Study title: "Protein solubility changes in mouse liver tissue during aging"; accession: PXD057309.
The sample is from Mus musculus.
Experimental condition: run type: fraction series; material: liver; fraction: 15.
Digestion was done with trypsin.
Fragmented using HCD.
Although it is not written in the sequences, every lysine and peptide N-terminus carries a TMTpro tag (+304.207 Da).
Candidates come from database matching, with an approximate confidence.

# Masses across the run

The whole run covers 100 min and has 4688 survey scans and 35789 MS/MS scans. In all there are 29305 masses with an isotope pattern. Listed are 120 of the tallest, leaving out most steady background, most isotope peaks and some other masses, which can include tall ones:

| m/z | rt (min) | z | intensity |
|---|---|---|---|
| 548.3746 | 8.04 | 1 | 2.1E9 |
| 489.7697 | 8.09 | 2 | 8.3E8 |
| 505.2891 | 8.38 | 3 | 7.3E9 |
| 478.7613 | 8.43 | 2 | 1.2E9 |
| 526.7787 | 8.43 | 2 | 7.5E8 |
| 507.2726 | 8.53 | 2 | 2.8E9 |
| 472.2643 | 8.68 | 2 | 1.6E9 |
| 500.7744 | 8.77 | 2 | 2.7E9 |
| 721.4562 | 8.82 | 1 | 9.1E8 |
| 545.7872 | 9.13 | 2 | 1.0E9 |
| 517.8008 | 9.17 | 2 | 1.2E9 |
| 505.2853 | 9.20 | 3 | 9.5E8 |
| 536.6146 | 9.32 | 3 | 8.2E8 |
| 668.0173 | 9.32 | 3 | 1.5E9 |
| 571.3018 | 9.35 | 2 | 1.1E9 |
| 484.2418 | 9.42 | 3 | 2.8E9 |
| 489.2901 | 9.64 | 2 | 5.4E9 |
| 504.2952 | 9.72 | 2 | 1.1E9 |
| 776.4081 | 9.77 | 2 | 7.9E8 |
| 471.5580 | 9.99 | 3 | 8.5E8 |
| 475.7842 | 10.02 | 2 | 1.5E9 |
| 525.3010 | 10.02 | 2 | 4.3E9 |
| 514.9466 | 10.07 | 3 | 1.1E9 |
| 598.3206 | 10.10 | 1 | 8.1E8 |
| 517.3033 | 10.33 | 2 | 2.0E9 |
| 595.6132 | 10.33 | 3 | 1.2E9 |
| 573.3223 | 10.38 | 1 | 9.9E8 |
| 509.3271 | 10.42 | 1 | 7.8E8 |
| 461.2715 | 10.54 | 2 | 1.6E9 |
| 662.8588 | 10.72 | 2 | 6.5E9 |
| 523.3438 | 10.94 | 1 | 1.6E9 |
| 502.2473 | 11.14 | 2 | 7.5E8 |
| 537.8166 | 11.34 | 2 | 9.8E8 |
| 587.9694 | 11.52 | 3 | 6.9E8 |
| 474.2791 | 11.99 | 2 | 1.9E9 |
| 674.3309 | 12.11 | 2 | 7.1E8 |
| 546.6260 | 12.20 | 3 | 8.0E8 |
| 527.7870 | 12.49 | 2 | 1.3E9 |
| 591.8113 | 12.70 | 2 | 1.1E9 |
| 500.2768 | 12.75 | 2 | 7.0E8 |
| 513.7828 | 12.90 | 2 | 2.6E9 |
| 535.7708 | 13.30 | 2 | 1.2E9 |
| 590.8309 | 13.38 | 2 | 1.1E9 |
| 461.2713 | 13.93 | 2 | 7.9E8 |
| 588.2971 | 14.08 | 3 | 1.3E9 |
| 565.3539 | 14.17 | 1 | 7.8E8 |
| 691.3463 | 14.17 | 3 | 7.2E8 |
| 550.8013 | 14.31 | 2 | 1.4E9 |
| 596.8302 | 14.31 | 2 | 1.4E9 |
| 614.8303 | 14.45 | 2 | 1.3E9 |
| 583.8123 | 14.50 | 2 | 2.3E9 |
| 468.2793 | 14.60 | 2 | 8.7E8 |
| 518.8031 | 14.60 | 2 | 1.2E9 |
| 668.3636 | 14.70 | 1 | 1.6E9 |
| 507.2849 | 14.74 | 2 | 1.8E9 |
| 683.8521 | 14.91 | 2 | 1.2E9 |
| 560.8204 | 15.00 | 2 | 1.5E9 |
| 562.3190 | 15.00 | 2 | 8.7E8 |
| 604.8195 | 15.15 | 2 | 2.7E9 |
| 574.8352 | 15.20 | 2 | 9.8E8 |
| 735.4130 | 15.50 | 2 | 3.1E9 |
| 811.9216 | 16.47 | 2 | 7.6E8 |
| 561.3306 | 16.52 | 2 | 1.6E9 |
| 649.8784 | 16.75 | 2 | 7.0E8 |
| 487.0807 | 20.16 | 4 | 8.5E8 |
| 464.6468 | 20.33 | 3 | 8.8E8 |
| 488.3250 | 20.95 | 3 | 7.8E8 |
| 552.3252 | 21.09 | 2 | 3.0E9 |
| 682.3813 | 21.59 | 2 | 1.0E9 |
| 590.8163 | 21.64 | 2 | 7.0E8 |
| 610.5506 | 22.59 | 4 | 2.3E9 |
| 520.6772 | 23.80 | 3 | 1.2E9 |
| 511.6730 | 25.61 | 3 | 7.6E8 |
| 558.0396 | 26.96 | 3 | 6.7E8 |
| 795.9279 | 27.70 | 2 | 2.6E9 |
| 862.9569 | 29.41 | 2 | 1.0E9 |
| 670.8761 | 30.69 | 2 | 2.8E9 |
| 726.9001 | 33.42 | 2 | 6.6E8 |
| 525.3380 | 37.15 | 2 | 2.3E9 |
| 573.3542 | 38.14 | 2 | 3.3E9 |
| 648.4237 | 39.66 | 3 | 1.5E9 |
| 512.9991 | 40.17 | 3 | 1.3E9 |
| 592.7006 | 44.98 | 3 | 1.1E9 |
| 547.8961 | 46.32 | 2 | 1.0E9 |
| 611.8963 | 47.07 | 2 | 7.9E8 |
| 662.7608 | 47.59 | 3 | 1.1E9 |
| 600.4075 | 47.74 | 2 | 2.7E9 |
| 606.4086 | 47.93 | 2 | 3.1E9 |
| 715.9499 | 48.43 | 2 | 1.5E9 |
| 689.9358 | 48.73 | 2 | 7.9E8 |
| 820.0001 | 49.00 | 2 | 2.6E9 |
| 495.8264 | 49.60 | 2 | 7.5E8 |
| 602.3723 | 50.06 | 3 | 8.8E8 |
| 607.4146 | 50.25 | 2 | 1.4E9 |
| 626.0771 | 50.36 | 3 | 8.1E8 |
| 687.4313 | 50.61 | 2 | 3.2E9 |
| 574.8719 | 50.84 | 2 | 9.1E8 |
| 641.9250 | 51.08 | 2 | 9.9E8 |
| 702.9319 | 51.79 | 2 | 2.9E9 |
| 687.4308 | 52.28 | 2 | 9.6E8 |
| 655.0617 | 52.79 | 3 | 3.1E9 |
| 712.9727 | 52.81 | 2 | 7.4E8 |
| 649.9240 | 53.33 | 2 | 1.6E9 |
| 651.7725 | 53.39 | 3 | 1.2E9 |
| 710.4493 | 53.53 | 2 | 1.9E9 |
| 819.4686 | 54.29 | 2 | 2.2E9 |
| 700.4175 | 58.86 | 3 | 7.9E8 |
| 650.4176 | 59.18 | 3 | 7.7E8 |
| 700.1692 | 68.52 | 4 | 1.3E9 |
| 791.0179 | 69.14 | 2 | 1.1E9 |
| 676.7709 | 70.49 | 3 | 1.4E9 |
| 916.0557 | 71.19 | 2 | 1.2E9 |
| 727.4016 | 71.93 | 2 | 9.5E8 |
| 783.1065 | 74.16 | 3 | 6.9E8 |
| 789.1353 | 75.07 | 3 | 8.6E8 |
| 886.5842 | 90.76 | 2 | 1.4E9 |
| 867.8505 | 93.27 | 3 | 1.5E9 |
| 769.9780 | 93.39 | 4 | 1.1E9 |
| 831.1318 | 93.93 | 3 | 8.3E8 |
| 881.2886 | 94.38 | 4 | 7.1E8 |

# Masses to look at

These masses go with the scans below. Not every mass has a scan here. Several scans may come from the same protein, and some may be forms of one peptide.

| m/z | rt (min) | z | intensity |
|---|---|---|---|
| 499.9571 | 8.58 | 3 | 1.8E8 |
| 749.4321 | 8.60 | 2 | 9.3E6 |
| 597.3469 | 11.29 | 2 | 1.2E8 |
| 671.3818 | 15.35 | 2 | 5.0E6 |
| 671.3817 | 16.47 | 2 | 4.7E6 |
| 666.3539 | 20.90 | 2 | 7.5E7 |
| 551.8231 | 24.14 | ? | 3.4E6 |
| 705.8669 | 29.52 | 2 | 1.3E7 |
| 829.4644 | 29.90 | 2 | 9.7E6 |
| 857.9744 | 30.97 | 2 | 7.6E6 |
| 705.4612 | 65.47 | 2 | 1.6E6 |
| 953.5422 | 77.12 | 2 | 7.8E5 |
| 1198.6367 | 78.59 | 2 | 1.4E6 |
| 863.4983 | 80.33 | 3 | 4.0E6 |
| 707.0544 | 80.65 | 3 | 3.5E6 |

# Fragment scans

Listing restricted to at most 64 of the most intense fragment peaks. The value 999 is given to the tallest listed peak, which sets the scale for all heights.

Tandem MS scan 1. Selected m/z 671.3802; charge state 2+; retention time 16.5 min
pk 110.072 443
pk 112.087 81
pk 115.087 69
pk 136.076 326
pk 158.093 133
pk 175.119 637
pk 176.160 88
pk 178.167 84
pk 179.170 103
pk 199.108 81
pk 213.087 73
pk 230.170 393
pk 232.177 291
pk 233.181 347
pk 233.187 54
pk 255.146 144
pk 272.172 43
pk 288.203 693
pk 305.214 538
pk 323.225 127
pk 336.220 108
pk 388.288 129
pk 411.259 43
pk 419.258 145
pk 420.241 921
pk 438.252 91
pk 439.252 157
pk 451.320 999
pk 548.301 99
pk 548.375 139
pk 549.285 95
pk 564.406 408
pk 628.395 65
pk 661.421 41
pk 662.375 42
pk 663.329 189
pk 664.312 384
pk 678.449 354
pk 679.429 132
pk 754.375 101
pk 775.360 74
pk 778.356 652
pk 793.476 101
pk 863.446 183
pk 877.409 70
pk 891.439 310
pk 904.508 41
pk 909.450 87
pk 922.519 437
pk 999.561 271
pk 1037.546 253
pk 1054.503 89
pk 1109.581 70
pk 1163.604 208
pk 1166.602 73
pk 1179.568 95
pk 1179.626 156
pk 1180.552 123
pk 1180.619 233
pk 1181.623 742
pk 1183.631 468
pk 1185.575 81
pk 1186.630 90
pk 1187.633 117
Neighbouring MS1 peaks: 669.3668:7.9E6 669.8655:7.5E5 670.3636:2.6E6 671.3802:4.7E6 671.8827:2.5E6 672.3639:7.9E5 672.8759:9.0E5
Identified fragments: 305.214 is intact tag, 420.241 is b1, 451.320 is y1, 548.301 is b3, 564.406 is y2, 661.421 is y3-18, 662.375 is p-18^2+, 663.329 is b4, 679.429 is y3, 778.356 is b5, 863.446 is a6, 891.439 is b6, 904.508 is y6-18, 922.519 is y6
Top hit: DGADDLK
Estimated probability: 95%
From: Serine/threonine-protein kinase LATS2 (Lats2, Q7TSJ6)

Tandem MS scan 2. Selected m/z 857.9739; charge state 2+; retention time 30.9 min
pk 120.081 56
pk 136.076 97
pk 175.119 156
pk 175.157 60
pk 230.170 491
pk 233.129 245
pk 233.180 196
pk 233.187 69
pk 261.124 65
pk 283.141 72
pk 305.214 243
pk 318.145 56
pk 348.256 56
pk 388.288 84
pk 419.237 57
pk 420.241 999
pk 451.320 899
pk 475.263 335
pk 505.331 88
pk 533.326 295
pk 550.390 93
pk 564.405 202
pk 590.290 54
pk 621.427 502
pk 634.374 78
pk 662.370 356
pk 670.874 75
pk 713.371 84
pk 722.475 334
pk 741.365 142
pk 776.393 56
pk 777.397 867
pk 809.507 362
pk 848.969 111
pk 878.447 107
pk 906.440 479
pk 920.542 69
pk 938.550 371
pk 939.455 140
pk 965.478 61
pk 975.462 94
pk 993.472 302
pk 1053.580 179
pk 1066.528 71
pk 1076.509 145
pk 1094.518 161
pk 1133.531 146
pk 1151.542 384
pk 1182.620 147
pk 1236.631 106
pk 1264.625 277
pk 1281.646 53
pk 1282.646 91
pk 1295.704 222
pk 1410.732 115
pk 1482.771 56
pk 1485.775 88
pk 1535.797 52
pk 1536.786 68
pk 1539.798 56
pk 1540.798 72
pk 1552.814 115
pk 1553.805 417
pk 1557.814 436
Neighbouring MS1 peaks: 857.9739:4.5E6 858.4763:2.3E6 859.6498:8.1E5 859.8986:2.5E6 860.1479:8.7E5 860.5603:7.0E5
Identified fragments: 305.214 is intact tag, 420.241 is b1, 451.320 is y1, 505.331 is a2, 533.326 is b2, 564.405 is y2, 621.427 is y3, 634.374 is a3, 662.370 is b3, 722.475 is y4, 777.397 is b4, 809.507 is y5, 848.969 is p-18^2+, 878.447 is a5, 906.440 is b5, 920.542 is y6-18, 938.550 is y6, 965.478 is a6, 975.462 is b6-18, 993.472 is b6, 1053.580 is y7, 1066.528 is a7, 1076.509 is b7-18, 1094.518 is b7, 1133.531 is b8-18, 1151.542 is b8, 1182.620 is y8, 1236.631 is a9, 1264.625 is b9, 1295.704 is y9
Top hit: DIEDESTGLK
Estimated probability: 99%
From: Leukocyte elastase inhibitor A (Serpinb1a, Q9D154) (or a close relative)

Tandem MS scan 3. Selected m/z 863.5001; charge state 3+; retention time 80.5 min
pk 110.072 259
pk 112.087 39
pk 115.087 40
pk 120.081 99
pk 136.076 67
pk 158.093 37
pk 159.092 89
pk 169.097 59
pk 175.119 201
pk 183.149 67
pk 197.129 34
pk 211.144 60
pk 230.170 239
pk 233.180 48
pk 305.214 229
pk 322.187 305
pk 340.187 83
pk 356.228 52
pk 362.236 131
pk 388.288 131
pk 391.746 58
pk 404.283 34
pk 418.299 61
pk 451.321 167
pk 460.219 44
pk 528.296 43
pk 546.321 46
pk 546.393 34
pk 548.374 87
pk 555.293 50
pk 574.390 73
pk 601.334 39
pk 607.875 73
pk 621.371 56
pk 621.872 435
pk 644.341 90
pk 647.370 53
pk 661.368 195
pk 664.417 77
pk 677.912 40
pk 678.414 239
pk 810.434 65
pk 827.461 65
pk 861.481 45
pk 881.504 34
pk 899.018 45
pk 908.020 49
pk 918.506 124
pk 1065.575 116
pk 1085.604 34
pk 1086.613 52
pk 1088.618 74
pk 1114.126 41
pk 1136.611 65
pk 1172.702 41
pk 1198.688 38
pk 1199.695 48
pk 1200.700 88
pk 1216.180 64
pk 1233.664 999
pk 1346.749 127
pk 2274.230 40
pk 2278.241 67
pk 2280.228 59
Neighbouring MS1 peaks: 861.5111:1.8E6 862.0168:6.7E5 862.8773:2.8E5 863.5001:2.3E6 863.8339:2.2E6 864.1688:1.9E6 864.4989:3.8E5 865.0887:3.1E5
Identified fragments: 112.087 is Imm-R-17, 120.081 is Imm-F, 136.076 is Imm-Y, 158.093 is y1-17, 169.097 is internal-PA, 175.119 is y1, 183.149 is internal-IP-28, 211.144 is internal-IP, 305.214 is intact tag, 322.187 is y2, 340.187 is internal-PIE, 362.236 is b1, 460.219 is internal-PAFGS, 546.321 is b3, 546.393 is internal-KI, 621.872 is b6^2+, 644.341 is y5-17, 647.370 is b4, 661.368 is y5, 678.414 is b7^2+, 810.434 is b5, 861.481 is y7, 881.504 is internal-PSTYK, 899.018 is b12-18^2+, 908.020 is b12^2+, 918.506 is y8, 1065.575 is y9, 1114.126 is y17^2+, 1136.611 is y10, 1198.688 is b17-18^2+, 1233.664 is y11, 1346.749 is y12
Top hit: GPSTYKIPAFGSIPIEFR
Estimated probability: 99%
From: Xanthine dehydrogenase/oxidase (Xdh, Q00519)

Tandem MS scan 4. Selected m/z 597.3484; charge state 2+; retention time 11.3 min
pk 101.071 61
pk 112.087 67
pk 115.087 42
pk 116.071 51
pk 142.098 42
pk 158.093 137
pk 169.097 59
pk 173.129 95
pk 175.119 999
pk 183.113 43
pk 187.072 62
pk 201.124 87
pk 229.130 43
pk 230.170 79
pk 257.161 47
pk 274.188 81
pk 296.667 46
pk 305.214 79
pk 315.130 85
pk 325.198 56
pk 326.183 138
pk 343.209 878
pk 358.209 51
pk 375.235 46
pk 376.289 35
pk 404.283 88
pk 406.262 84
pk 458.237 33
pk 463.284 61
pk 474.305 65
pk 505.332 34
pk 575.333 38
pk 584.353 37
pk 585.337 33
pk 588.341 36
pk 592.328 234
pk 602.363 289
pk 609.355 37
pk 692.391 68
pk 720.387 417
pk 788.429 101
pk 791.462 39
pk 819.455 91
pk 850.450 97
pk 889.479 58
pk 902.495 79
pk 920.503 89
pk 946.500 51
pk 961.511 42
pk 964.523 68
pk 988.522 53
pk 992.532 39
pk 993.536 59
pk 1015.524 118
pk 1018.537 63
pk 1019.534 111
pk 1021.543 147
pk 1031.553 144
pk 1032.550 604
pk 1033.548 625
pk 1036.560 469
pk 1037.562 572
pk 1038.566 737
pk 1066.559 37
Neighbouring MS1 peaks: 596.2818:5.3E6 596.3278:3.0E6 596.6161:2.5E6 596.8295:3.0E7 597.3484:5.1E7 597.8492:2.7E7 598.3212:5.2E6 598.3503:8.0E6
Identified fragments: 101.071 is Imm-Q, 112.087 is Imm-R-17, 158.093 is y1-17, 175.119 is y1, 257.161 is y2-17, 274.188 is y2, 305.214 is intact tag, 315.130 is internal-GEQ, 358.209 is y3-17, 375.235 is y3, 406.262 is b1, 463.284 is b2, 474.305 is y4, 584.353 is y5-18, 585.337 is y5-17, 588.341 is p-18^2+, 592.328 is b3, 602.363 is y5, 692.391 is a4, 720.387 is b4, 788.429 is y7, 791.462 is a5, 819.455 is b5, 902.495 is b6-18, 920.503 is b6
Top hit: TGEQVTVR
Estimated probability: 99%
From: Complement factor H-related protein C (Cfhr4, Q0KHD3)

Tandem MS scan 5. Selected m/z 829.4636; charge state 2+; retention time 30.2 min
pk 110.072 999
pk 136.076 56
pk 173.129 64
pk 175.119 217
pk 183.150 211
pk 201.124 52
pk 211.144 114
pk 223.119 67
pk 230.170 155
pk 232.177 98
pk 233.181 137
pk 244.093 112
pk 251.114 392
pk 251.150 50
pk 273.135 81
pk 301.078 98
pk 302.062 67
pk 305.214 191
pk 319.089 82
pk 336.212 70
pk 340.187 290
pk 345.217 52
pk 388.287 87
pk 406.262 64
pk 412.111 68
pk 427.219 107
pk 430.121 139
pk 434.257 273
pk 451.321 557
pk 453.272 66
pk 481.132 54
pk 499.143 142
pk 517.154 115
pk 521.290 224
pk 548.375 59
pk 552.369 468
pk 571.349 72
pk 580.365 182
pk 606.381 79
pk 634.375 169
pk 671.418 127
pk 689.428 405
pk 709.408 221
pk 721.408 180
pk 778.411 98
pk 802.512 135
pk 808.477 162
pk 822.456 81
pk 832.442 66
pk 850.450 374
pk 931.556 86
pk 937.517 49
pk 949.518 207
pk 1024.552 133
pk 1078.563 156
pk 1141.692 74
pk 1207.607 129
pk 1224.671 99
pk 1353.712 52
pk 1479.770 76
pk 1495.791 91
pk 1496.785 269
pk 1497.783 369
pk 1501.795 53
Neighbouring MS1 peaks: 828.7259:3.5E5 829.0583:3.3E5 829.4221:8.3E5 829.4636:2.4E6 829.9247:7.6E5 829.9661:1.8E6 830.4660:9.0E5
Identified fragments: 305.214 is intact tag, 406.262 is a1, 434.257 is b1, 451.321 is y1, 521.290 is b2, 580.365 is y2, 606.381 is a3, 634.375 is b3, 709.408 is y3, 721.408 is b4, 808.477 is y4, 822.456 is a5, 832.442 is b5-18, 850.450 is b5, 937.517 is y5, 949.518 is b6, 1024.552 is y6, 1078.563 is b7, 1207.607 is b8, 1224.671 is y8
Top hit: ESLSEVEEK
Estimated probability: 99%
From: Leucine-rich repeat flightless-interacting protein 2 (Lrrfip2, Q91WK0)

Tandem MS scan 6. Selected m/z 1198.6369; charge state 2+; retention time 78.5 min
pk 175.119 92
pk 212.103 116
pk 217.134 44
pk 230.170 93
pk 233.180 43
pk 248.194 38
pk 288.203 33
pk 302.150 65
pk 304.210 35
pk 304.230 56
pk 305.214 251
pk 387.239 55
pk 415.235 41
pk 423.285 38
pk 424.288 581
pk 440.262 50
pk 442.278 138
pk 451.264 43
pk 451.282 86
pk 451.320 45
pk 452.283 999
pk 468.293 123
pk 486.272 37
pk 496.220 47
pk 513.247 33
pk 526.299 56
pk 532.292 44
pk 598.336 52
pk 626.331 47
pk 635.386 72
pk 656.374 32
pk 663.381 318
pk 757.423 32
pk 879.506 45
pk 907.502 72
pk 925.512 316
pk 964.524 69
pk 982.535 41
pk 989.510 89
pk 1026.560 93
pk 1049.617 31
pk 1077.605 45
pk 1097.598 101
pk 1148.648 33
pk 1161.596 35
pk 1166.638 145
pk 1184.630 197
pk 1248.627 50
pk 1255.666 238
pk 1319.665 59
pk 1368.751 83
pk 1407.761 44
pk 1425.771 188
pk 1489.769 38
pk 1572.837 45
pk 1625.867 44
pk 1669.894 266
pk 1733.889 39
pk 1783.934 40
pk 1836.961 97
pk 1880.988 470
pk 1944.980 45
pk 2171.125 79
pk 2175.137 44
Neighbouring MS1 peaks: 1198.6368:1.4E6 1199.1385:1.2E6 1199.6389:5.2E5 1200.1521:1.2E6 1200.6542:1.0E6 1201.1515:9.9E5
Identified fragments: 175.119 is y1, 288.203 is y2, 302.150 is internal-PFG, 305.214 is intact tag, 415.235 is internal-PFGL, 424.288 is a1, 452.283 is b1, 468.293 is y4-64, 486.272 is internal-PFGLA, 513.247 is internal-PNPFG, 532.292 is y4, 626.331 is internal-PNPFGL, 635.386 is a3, 656.374 is y6-64, 663.381 is b3, 757.423 is y7-64, 879.506 is a5, 907.502 is b5, 925.512 is y9-64, 964.524 is b6, 989.510 is y9, 1026.560 is y10-64, 1049.617 is a7, 1077.605 is b7, 1097.598 is y11-64, 1148.648 is b8, 1161.596 is y11, 1166.638 is p-64^2+, 1184.630 is y12-64, 1248.627 is y12, 1255.666 is y13-64, 1319.665 is y13, 1368.751 is y14-64, 1407.761 is b11, 1425.771 is y15-64, 1489.769 is y15, 1572.837 is y16-64, 1669.894 is y17-64, 1733.889 is y17, 1783.934 is y18-64, 1880.988 is y19-64, 1944.980 is y19
Top hit: FPNPFGLASATPATSTPM(ox)IR
Estimated probability: 99%
From: Dihydropyrimidine dehydrogenase [NADP(+)] (Dpyd, Q8CHR6)

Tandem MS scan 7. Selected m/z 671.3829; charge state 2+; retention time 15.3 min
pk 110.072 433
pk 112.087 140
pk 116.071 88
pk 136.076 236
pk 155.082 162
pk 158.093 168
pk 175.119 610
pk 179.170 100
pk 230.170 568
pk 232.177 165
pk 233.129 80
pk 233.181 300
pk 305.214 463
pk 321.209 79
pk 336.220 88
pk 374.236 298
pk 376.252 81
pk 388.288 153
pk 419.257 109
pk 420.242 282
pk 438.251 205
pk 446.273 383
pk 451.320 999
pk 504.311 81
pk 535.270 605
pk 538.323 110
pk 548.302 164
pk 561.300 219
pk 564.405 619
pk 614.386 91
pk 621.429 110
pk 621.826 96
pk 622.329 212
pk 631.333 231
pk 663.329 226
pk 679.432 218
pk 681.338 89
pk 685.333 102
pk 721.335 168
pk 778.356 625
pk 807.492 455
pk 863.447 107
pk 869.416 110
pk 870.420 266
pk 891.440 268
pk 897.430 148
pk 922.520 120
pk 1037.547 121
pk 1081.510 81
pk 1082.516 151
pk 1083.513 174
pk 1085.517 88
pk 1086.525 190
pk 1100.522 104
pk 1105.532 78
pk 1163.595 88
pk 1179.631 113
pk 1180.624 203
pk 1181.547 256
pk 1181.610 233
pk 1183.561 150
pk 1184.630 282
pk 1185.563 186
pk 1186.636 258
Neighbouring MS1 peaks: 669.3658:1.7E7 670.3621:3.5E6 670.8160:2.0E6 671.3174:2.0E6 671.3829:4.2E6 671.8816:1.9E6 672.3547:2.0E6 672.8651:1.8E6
The same precursor as scan 1. Shared peaks include scan 1's b3, b4, b5, b6, y1, y2, y3 and y6.
Identified fragments: 305.214 is intact tag, 420.242 is b1, 451.320 is y1, 548.302 is b3, 564.405 is y2, 663.329 is b4, 679.432 is y3, 778.356 is b5, 863.447 is a6, 891.440 is b6, 922.520 is y6
Top hit: DGADDLK
Estimated probability: 95%
From: Serine/threonine-protein kinase LATS2 (Lats2, Q7TSJ6)

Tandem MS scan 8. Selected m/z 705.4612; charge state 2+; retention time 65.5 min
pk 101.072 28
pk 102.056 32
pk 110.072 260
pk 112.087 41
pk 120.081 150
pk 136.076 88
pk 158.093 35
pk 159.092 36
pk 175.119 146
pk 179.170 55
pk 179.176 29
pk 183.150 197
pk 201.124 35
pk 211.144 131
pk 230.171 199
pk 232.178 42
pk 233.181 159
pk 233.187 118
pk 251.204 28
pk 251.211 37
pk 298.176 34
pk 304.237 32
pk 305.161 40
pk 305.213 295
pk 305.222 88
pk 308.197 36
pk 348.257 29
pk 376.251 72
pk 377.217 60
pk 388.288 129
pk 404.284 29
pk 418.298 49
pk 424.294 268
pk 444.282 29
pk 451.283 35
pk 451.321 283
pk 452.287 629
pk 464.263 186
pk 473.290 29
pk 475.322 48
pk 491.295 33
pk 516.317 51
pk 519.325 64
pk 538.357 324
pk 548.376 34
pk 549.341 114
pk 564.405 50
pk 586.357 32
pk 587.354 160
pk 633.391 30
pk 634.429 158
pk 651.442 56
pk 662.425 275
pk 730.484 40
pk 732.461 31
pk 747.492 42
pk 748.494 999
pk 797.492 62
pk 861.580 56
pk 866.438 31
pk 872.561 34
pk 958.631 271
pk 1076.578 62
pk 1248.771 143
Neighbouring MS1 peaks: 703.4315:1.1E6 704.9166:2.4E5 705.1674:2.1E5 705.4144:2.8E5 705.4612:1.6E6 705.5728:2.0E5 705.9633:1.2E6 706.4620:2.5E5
Identified fragments: 120.081 is Imm-F, 183.150 is internal-PI-28, 201.124 is internal-IS, 211.144 is internal-PI, 298.176 is internal-PIS, 308.197 is internal-PIP, 424.294 is a1, 451.321 is y1, 452.287 is b1, 538.357 is y2, 549.341 is b2, 634.429 is a3, 651.442 is y3, 662.425 is b3, 730.484 is y4-18, 748.494 is y4, 861.580 is y5, 872.561 is b5, 958.631 is y6
Top hit: FPIPISK
Estimated probability: 75%
Runners-up: FPLPLSK (15%)
Leucine and isoleucine cannot be told apart here.
From: Amine oxidase (Aoc1l3, Q6WIZ7)

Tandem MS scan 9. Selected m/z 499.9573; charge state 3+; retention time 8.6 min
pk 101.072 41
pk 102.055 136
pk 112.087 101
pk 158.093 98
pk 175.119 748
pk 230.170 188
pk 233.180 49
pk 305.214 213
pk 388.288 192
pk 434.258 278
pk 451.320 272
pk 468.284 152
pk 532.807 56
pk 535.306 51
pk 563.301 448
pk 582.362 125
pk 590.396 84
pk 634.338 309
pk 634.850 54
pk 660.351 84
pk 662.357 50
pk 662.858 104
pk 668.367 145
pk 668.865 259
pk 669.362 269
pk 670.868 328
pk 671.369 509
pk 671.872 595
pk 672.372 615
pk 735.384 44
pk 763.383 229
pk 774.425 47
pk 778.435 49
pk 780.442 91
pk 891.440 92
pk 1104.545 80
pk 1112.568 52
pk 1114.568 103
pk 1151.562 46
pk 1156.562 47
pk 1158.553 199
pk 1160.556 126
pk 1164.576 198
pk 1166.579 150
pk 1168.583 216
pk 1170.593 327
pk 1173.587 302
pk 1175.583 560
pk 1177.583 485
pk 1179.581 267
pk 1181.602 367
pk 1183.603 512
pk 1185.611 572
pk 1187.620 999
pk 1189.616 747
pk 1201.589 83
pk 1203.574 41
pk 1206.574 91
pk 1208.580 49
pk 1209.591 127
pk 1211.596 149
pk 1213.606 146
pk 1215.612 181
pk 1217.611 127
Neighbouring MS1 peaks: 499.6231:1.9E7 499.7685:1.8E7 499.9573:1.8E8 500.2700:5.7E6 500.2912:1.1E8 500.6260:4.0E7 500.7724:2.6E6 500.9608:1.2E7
Identified fragments: 101.072 is Imm-Q, 102.055 is Imm-E, 112.087 is Imm-R-17, 158.093 is y1-17, 175.119 is y1, 305.214 is intact tag, 434.258 is b1, 468.284 is y5^2+, 532.807 is y6^2+, 535.306 is a2, 563.301 is b2, 590.396 is y2-17, 634.338 is b3, 735.384 is a4, 763.383 is b4, 891.440 is b5
Top hit: EEAEQKR
Estimated probability: 98%
From: Caprin-1 (Caprin1, Q60865)

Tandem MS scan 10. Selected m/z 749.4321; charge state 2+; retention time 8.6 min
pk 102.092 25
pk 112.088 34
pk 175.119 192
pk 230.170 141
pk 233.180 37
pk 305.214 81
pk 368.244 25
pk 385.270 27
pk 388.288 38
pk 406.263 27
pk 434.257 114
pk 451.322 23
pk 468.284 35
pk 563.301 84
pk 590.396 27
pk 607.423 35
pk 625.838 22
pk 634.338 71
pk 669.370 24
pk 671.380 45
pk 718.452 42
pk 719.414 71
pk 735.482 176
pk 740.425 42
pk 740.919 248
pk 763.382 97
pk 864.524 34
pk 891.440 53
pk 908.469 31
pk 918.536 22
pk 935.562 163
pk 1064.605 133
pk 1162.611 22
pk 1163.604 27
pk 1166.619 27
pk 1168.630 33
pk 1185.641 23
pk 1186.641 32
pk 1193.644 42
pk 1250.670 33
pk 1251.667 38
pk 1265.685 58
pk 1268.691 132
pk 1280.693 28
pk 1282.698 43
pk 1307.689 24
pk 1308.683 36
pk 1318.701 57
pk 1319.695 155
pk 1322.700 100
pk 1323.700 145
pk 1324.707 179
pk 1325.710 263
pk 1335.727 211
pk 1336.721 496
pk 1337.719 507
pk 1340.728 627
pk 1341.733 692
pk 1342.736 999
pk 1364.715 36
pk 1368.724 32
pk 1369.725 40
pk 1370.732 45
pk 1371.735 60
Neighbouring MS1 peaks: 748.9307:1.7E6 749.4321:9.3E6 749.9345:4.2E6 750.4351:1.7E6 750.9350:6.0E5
Same neutral mass as scan 9, at another charge and at about the same time. The peaks in common include that scan's b1, b2, b3, b4, b5, y1 and y5^2+.
Identified fragments: 112.088 is Imm-R-17, 175.119 is y1, 305.214 is intact tag, 406.263 is a1, 434.257 is b1, 468.284 is y5^2+, 563.301 is b2, 590.396 is y2-17, 607.423 is y2, 634.338 is b3, 718.452 is y3-17, 735.482 is y3, 740.425 is p-18^2+, 740.919 is p-17^2+, 763.382 is b4, 864.524 is y4, 891.440 is b5, 918.536 is y5-17, 935.562 is y5, 1064.605 is y6
Top hit: EEAEQKR
Estimated probability: 99%
From: Caprin-1 (Caprin1, Q60865)

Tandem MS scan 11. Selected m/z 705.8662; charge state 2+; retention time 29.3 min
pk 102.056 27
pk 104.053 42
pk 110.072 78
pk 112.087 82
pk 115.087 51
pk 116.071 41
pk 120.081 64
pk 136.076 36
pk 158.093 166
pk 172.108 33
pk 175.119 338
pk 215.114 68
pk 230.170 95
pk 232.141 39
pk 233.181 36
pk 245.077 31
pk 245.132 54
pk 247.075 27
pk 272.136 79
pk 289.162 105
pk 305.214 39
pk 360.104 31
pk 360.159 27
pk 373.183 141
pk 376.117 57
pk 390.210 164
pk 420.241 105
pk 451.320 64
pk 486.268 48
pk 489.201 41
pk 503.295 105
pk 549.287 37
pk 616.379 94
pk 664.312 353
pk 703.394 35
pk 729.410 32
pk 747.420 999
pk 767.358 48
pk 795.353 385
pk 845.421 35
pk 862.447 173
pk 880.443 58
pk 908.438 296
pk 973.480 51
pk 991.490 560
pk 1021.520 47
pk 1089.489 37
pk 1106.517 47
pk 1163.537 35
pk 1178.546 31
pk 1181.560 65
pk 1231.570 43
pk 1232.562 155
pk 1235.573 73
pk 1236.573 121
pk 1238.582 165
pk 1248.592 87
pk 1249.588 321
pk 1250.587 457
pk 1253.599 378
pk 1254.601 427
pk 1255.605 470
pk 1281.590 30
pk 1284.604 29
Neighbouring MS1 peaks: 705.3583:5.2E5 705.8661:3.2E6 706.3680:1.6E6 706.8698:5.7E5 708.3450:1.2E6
Identified fragments: 102.056 is Imm-E, 104.053 is Imm-M, 112.087 is Imm-R-17, 158.093 is y1-17, 175.119 is y1, 215.114 is y2-17, 232.141 is y2, 245.077 is internal-ED, 245.132 is internal-ML, 247.075 is internal-DM, 272.136 is y3-17, 289.162 is y3, 305.214 is intact tag, 360.159 is internal-DML, 373.183 is y4-17, 376.117 is internal-EDM, 390.210 is y4, 420.241 is b1, 486.268 is y5-17, 489.201 is internal-EDML, 503.295 is y5, 549.287 is b2, 616.379 is y6, 664.312 is b3, 729.410 is y7-18, 747.420 is y7, 767.358 is a4, 795.353 is b4, 845.421 is y8-17, 862.447 is y8, 880.443 is a5, 908.438 is b5, 973.480 is y9-18, 991.490 is y9, 1021.520 is b6
Top hit: DEDMLITGGR
Estimated probability: 99%
From: Xanthine dehydrogenase/oxidase (Xdh, Q00519)

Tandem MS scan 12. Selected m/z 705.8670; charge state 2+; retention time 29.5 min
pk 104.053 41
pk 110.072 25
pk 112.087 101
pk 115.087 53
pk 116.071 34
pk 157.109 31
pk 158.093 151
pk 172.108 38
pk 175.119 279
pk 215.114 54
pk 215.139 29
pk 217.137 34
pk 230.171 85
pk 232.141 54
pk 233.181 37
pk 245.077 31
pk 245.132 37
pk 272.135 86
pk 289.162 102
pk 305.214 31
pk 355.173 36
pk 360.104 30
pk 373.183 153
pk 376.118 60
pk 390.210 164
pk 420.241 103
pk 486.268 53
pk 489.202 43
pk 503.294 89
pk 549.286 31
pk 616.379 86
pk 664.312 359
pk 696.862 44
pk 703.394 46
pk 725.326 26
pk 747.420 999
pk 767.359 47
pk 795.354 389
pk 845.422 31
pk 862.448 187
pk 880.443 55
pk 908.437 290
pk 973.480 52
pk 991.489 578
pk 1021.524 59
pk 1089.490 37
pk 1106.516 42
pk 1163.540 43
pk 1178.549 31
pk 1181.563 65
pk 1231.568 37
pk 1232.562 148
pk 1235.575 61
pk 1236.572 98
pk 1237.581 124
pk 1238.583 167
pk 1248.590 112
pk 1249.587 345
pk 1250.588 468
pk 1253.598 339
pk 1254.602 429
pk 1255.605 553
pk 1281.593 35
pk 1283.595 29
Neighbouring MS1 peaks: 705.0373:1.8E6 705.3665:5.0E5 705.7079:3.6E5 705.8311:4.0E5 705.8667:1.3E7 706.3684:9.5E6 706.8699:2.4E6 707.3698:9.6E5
The same precursor as scan 11 and at about the same time. Recurring here: scan 11's y2, y3, y4, y5, y6, y7, y8 and y9.
Identified fragments: 104.053 is Imm-M, 112.087 is Imm-R-17, 157.109 is y1-18, 158.093 is y1-17, 175.119 is y1, 215.114 is y2-17, 215.139 is internal-IT, 217.137 is internal-ML-28, 232.141 is y2, 245.077 is internal-ED, 245.132 is internal-ML, 272.135 is y3-17, 289.162 is y3, 305.214 is intact tag, 373.183 is y4-17, 376.118 is internal-EDM, 390.210 is y4, 420.241 is b1, 486.268 is y5-17, 489.202 is internal-EDML, 503.294 is y5, 549.286 is b2, 616.379 is y6, 664.312 is b3, 696.862 is p-18^2+, 747.420 is y7, 767.359 is a4, 795.354 is b4, 845.422 is y8-17, 862.448 is y8, 880.443 is a5, 908.437 is b5, 973.480 is y9-18, 991.489 is y9, 1021.524 is b6
Top hit: DEDMLITGGR
Estimated probability: 99%
From: Xanthine dehydrogenase/oxidase (Xdh, Q00519)

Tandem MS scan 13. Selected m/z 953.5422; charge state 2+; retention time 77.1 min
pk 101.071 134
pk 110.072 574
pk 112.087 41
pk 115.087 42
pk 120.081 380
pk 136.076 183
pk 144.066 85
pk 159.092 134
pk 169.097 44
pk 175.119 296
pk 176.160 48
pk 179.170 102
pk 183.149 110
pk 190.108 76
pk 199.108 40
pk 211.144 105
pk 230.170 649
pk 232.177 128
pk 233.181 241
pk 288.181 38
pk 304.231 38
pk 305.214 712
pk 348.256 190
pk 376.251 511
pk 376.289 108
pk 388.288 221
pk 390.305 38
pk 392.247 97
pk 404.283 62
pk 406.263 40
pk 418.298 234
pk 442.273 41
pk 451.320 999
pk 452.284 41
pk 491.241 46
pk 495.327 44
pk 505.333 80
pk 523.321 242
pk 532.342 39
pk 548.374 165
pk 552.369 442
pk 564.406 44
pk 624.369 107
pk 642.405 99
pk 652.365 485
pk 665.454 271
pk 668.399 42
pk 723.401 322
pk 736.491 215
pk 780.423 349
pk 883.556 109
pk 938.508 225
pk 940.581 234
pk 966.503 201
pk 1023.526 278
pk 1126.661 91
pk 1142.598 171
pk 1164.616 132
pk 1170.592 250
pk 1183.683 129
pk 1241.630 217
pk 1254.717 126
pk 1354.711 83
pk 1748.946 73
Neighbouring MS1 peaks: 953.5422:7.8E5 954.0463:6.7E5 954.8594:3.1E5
Identified fragments: 120.081 is Imm-F, 159.092 is Imm-W, 305.214 is intact tag, 348.256 is a1, 376.251 is b1, 451.320 is y1, 495.327 is a2, 523.321 is b2, 552.369 is y2, 624.369 is a3, 652.365 is b3, 665.454 is y3, 723.401 is b4, 736.491 is y4, 780.423 is b5, 883.556 is y5, 938.508 is a6, 940.581 is y6, 966.503 is b6, 1023.526 is b7, 1126.661 is y7, 1142.598 is a8, 1170.592 is b8, 1183.683 is y8, 1241.630 is b9, 1254.717 is y9, 1354.711 is b10
Top hit: AFEAGWGFALTK
Estimated probability: 99%
From: Dihydropyrimidine dehydrogenase [NADP(+)] (Dpyd, Q8CHR6)

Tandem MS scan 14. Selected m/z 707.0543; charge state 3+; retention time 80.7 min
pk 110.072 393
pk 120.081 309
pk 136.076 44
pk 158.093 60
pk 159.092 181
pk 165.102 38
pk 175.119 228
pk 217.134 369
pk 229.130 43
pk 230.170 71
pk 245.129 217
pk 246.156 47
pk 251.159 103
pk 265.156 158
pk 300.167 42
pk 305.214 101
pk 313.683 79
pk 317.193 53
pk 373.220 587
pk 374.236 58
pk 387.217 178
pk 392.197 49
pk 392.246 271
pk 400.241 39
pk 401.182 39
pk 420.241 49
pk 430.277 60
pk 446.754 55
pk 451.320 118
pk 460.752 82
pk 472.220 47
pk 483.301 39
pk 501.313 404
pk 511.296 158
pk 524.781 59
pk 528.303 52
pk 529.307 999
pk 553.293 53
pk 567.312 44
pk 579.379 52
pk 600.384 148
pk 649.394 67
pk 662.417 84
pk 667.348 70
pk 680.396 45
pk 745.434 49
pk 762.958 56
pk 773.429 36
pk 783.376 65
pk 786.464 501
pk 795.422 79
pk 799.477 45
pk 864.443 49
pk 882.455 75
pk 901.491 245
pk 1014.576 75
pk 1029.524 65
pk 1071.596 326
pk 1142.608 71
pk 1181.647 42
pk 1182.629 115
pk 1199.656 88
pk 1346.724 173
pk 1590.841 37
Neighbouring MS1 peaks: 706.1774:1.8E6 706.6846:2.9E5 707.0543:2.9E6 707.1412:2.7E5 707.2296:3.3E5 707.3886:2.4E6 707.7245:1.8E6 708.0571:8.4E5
Identified fragments: 110.072 is Imm-H, 120.081 is Imm-F, 158.093 is y1-17, 159.092 is Imm-W, 175.119 is y1, 217.134 is internal-PF-28, 229.130 is y2-17, 245.129 is internal-PF, 246.156 is y2, 251.159 is y5^2+, 265.156 is b2^2+, 300.167 is y3-17, 305.214 is intact tag, 313.683 is b3^2+, 317.193 is y3, 387.217 is b4^2+, 392.197 is internal-PFF, 392.246 is b1, 401.182 is internal-DWV, 430.277 is y4, 460.752 is b5^2+, 472.220 is internal-GLDW, 501.313 is y5, 511.296 is b2-18, 524.781 is b6^2+, 529.307 is b2, 553.293 is b7^2+, 600.384 is y6, 667.348 is b9^2+, 745.434 is a4, 773.429 is b4, 786.464 is y7, 901.491 is y8, 1014.576 is y9, 1071.596 is y10, 1181.647 is y11-18, 1182.629 is y11-17, 1199.656 is y11, 1346.724 is y12, 1590.841 is y14
Top hit: SHPFFQGLDWVALAAR
Estimated probability: 99%
From: Ribosomal protein S6 kinase alpha-4 (Rps6ka4, Q9Z2B9)

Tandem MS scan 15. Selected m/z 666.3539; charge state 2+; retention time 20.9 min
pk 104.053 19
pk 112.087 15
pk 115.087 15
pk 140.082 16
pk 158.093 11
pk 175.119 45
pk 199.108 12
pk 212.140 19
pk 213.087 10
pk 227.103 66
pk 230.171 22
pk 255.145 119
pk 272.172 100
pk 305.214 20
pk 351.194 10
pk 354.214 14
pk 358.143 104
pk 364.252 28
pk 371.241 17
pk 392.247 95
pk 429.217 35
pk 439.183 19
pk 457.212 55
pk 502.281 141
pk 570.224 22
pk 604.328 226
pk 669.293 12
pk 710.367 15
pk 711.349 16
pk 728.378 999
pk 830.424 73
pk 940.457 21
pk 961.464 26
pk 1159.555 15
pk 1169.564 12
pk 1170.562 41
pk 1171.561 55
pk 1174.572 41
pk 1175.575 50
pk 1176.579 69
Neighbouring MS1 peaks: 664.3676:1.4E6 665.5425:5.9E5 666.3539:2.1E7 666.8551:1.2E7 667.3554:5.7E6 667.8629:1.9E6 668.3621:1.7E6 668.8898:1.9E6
Identified fragments: 104.053 is Imm-M, 112.087 is Imm-R-17, 158.093 is y1-17, 175.119 is y1, 199.108 is internal-PE-28, 213.087 is internal-PD, 227.103 is internal-PE, 255.145 is y2-17, 272.172 is y2, 305.214 is intact tag, 354.214 is y3-17, 358.143 is internal-PEM, 364.252 is a1, 371.241 is y3, 392.247 is b1, 439.183 is internal-PDPE, 457.212 is internal-PEMV, 502.281 is y4, 570.224 is internal-PDPEM, 604.328 is b3, 669.293 is internal-PDPEMV, 710.367 is y6-18, 711.349 is y6-17, 728.378 is y6, 830.424 is b5, 940.457 is y8, 961.464 is b6
Top hit: SPDPEMVPR
Estimated probability: 99%
From: Protein transport protein Sec16A (Sec16a, E9QAT4)

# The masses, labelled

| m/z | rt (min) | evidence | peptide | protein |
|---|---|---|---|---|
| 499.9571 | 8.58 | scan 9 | EEAEQKR | Caprin1 |
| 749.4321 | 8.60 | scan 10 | EEAEQKR | Caprin1 |
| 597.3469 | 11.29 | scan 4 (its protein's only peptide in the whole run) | TGEQVTVR | Cfhr4 (rests on one peptide) |
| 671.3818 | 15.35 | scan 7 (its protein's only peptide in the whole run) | DGADDLK | Lats2 (rests on one peptide) |
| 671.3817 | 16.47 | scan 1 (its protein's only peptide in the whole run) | DGADDLK | Lats2 (rests on one peptide) |
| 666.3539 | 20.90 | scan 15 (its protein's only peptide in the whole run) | SPDPEMVPR | Sec16a (rests on one peptide) |
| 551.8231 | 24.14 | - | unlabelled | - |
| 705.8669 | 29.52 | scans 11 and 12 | DEDMLITGGR | Xdh |
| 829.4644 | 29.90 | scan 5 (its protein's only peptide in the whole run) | ESLSEVEEK | Lrrfip2 (rests on one peptide) |
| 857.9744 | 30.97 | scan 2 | DIEDESTGLK | Serpinb1a (or a close relative) |
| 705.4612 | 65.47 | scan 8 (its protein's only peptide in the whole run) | FPIPISK (I or L uncertain) | Aoc1l3 (rests on one peptide) |
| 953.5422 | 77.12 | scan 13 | AFEAGWGFALTK | Dpyd |
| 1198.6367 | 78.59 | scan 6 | FPNPFGLASATPATSTPM(ox)IR | Dpyd |
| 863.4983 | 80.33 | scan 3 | GPSTYKIPAFGSIPIEFR | Xdh |
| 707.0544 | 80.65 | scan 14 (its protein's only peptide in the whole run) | SHPFFQGLDWVALAAR | Rps6ka4 (rests on one peptide) |

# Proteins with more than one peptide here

- Scans 3, 11 and 12: 2 peptides of Xanthine dehydrogenase/oxidase (Xdh, Q00519). These scans cover residues 833-842 and 1226-1243 of its 1335 residues.
- Scans 6 and 13: 2 peptides of Dihydropyrimidine dehydrogenase [NADP(+)] (Dpyd, Q8CHR6). These scans cover residues 542-561 and 563-574 of its 1025 residues.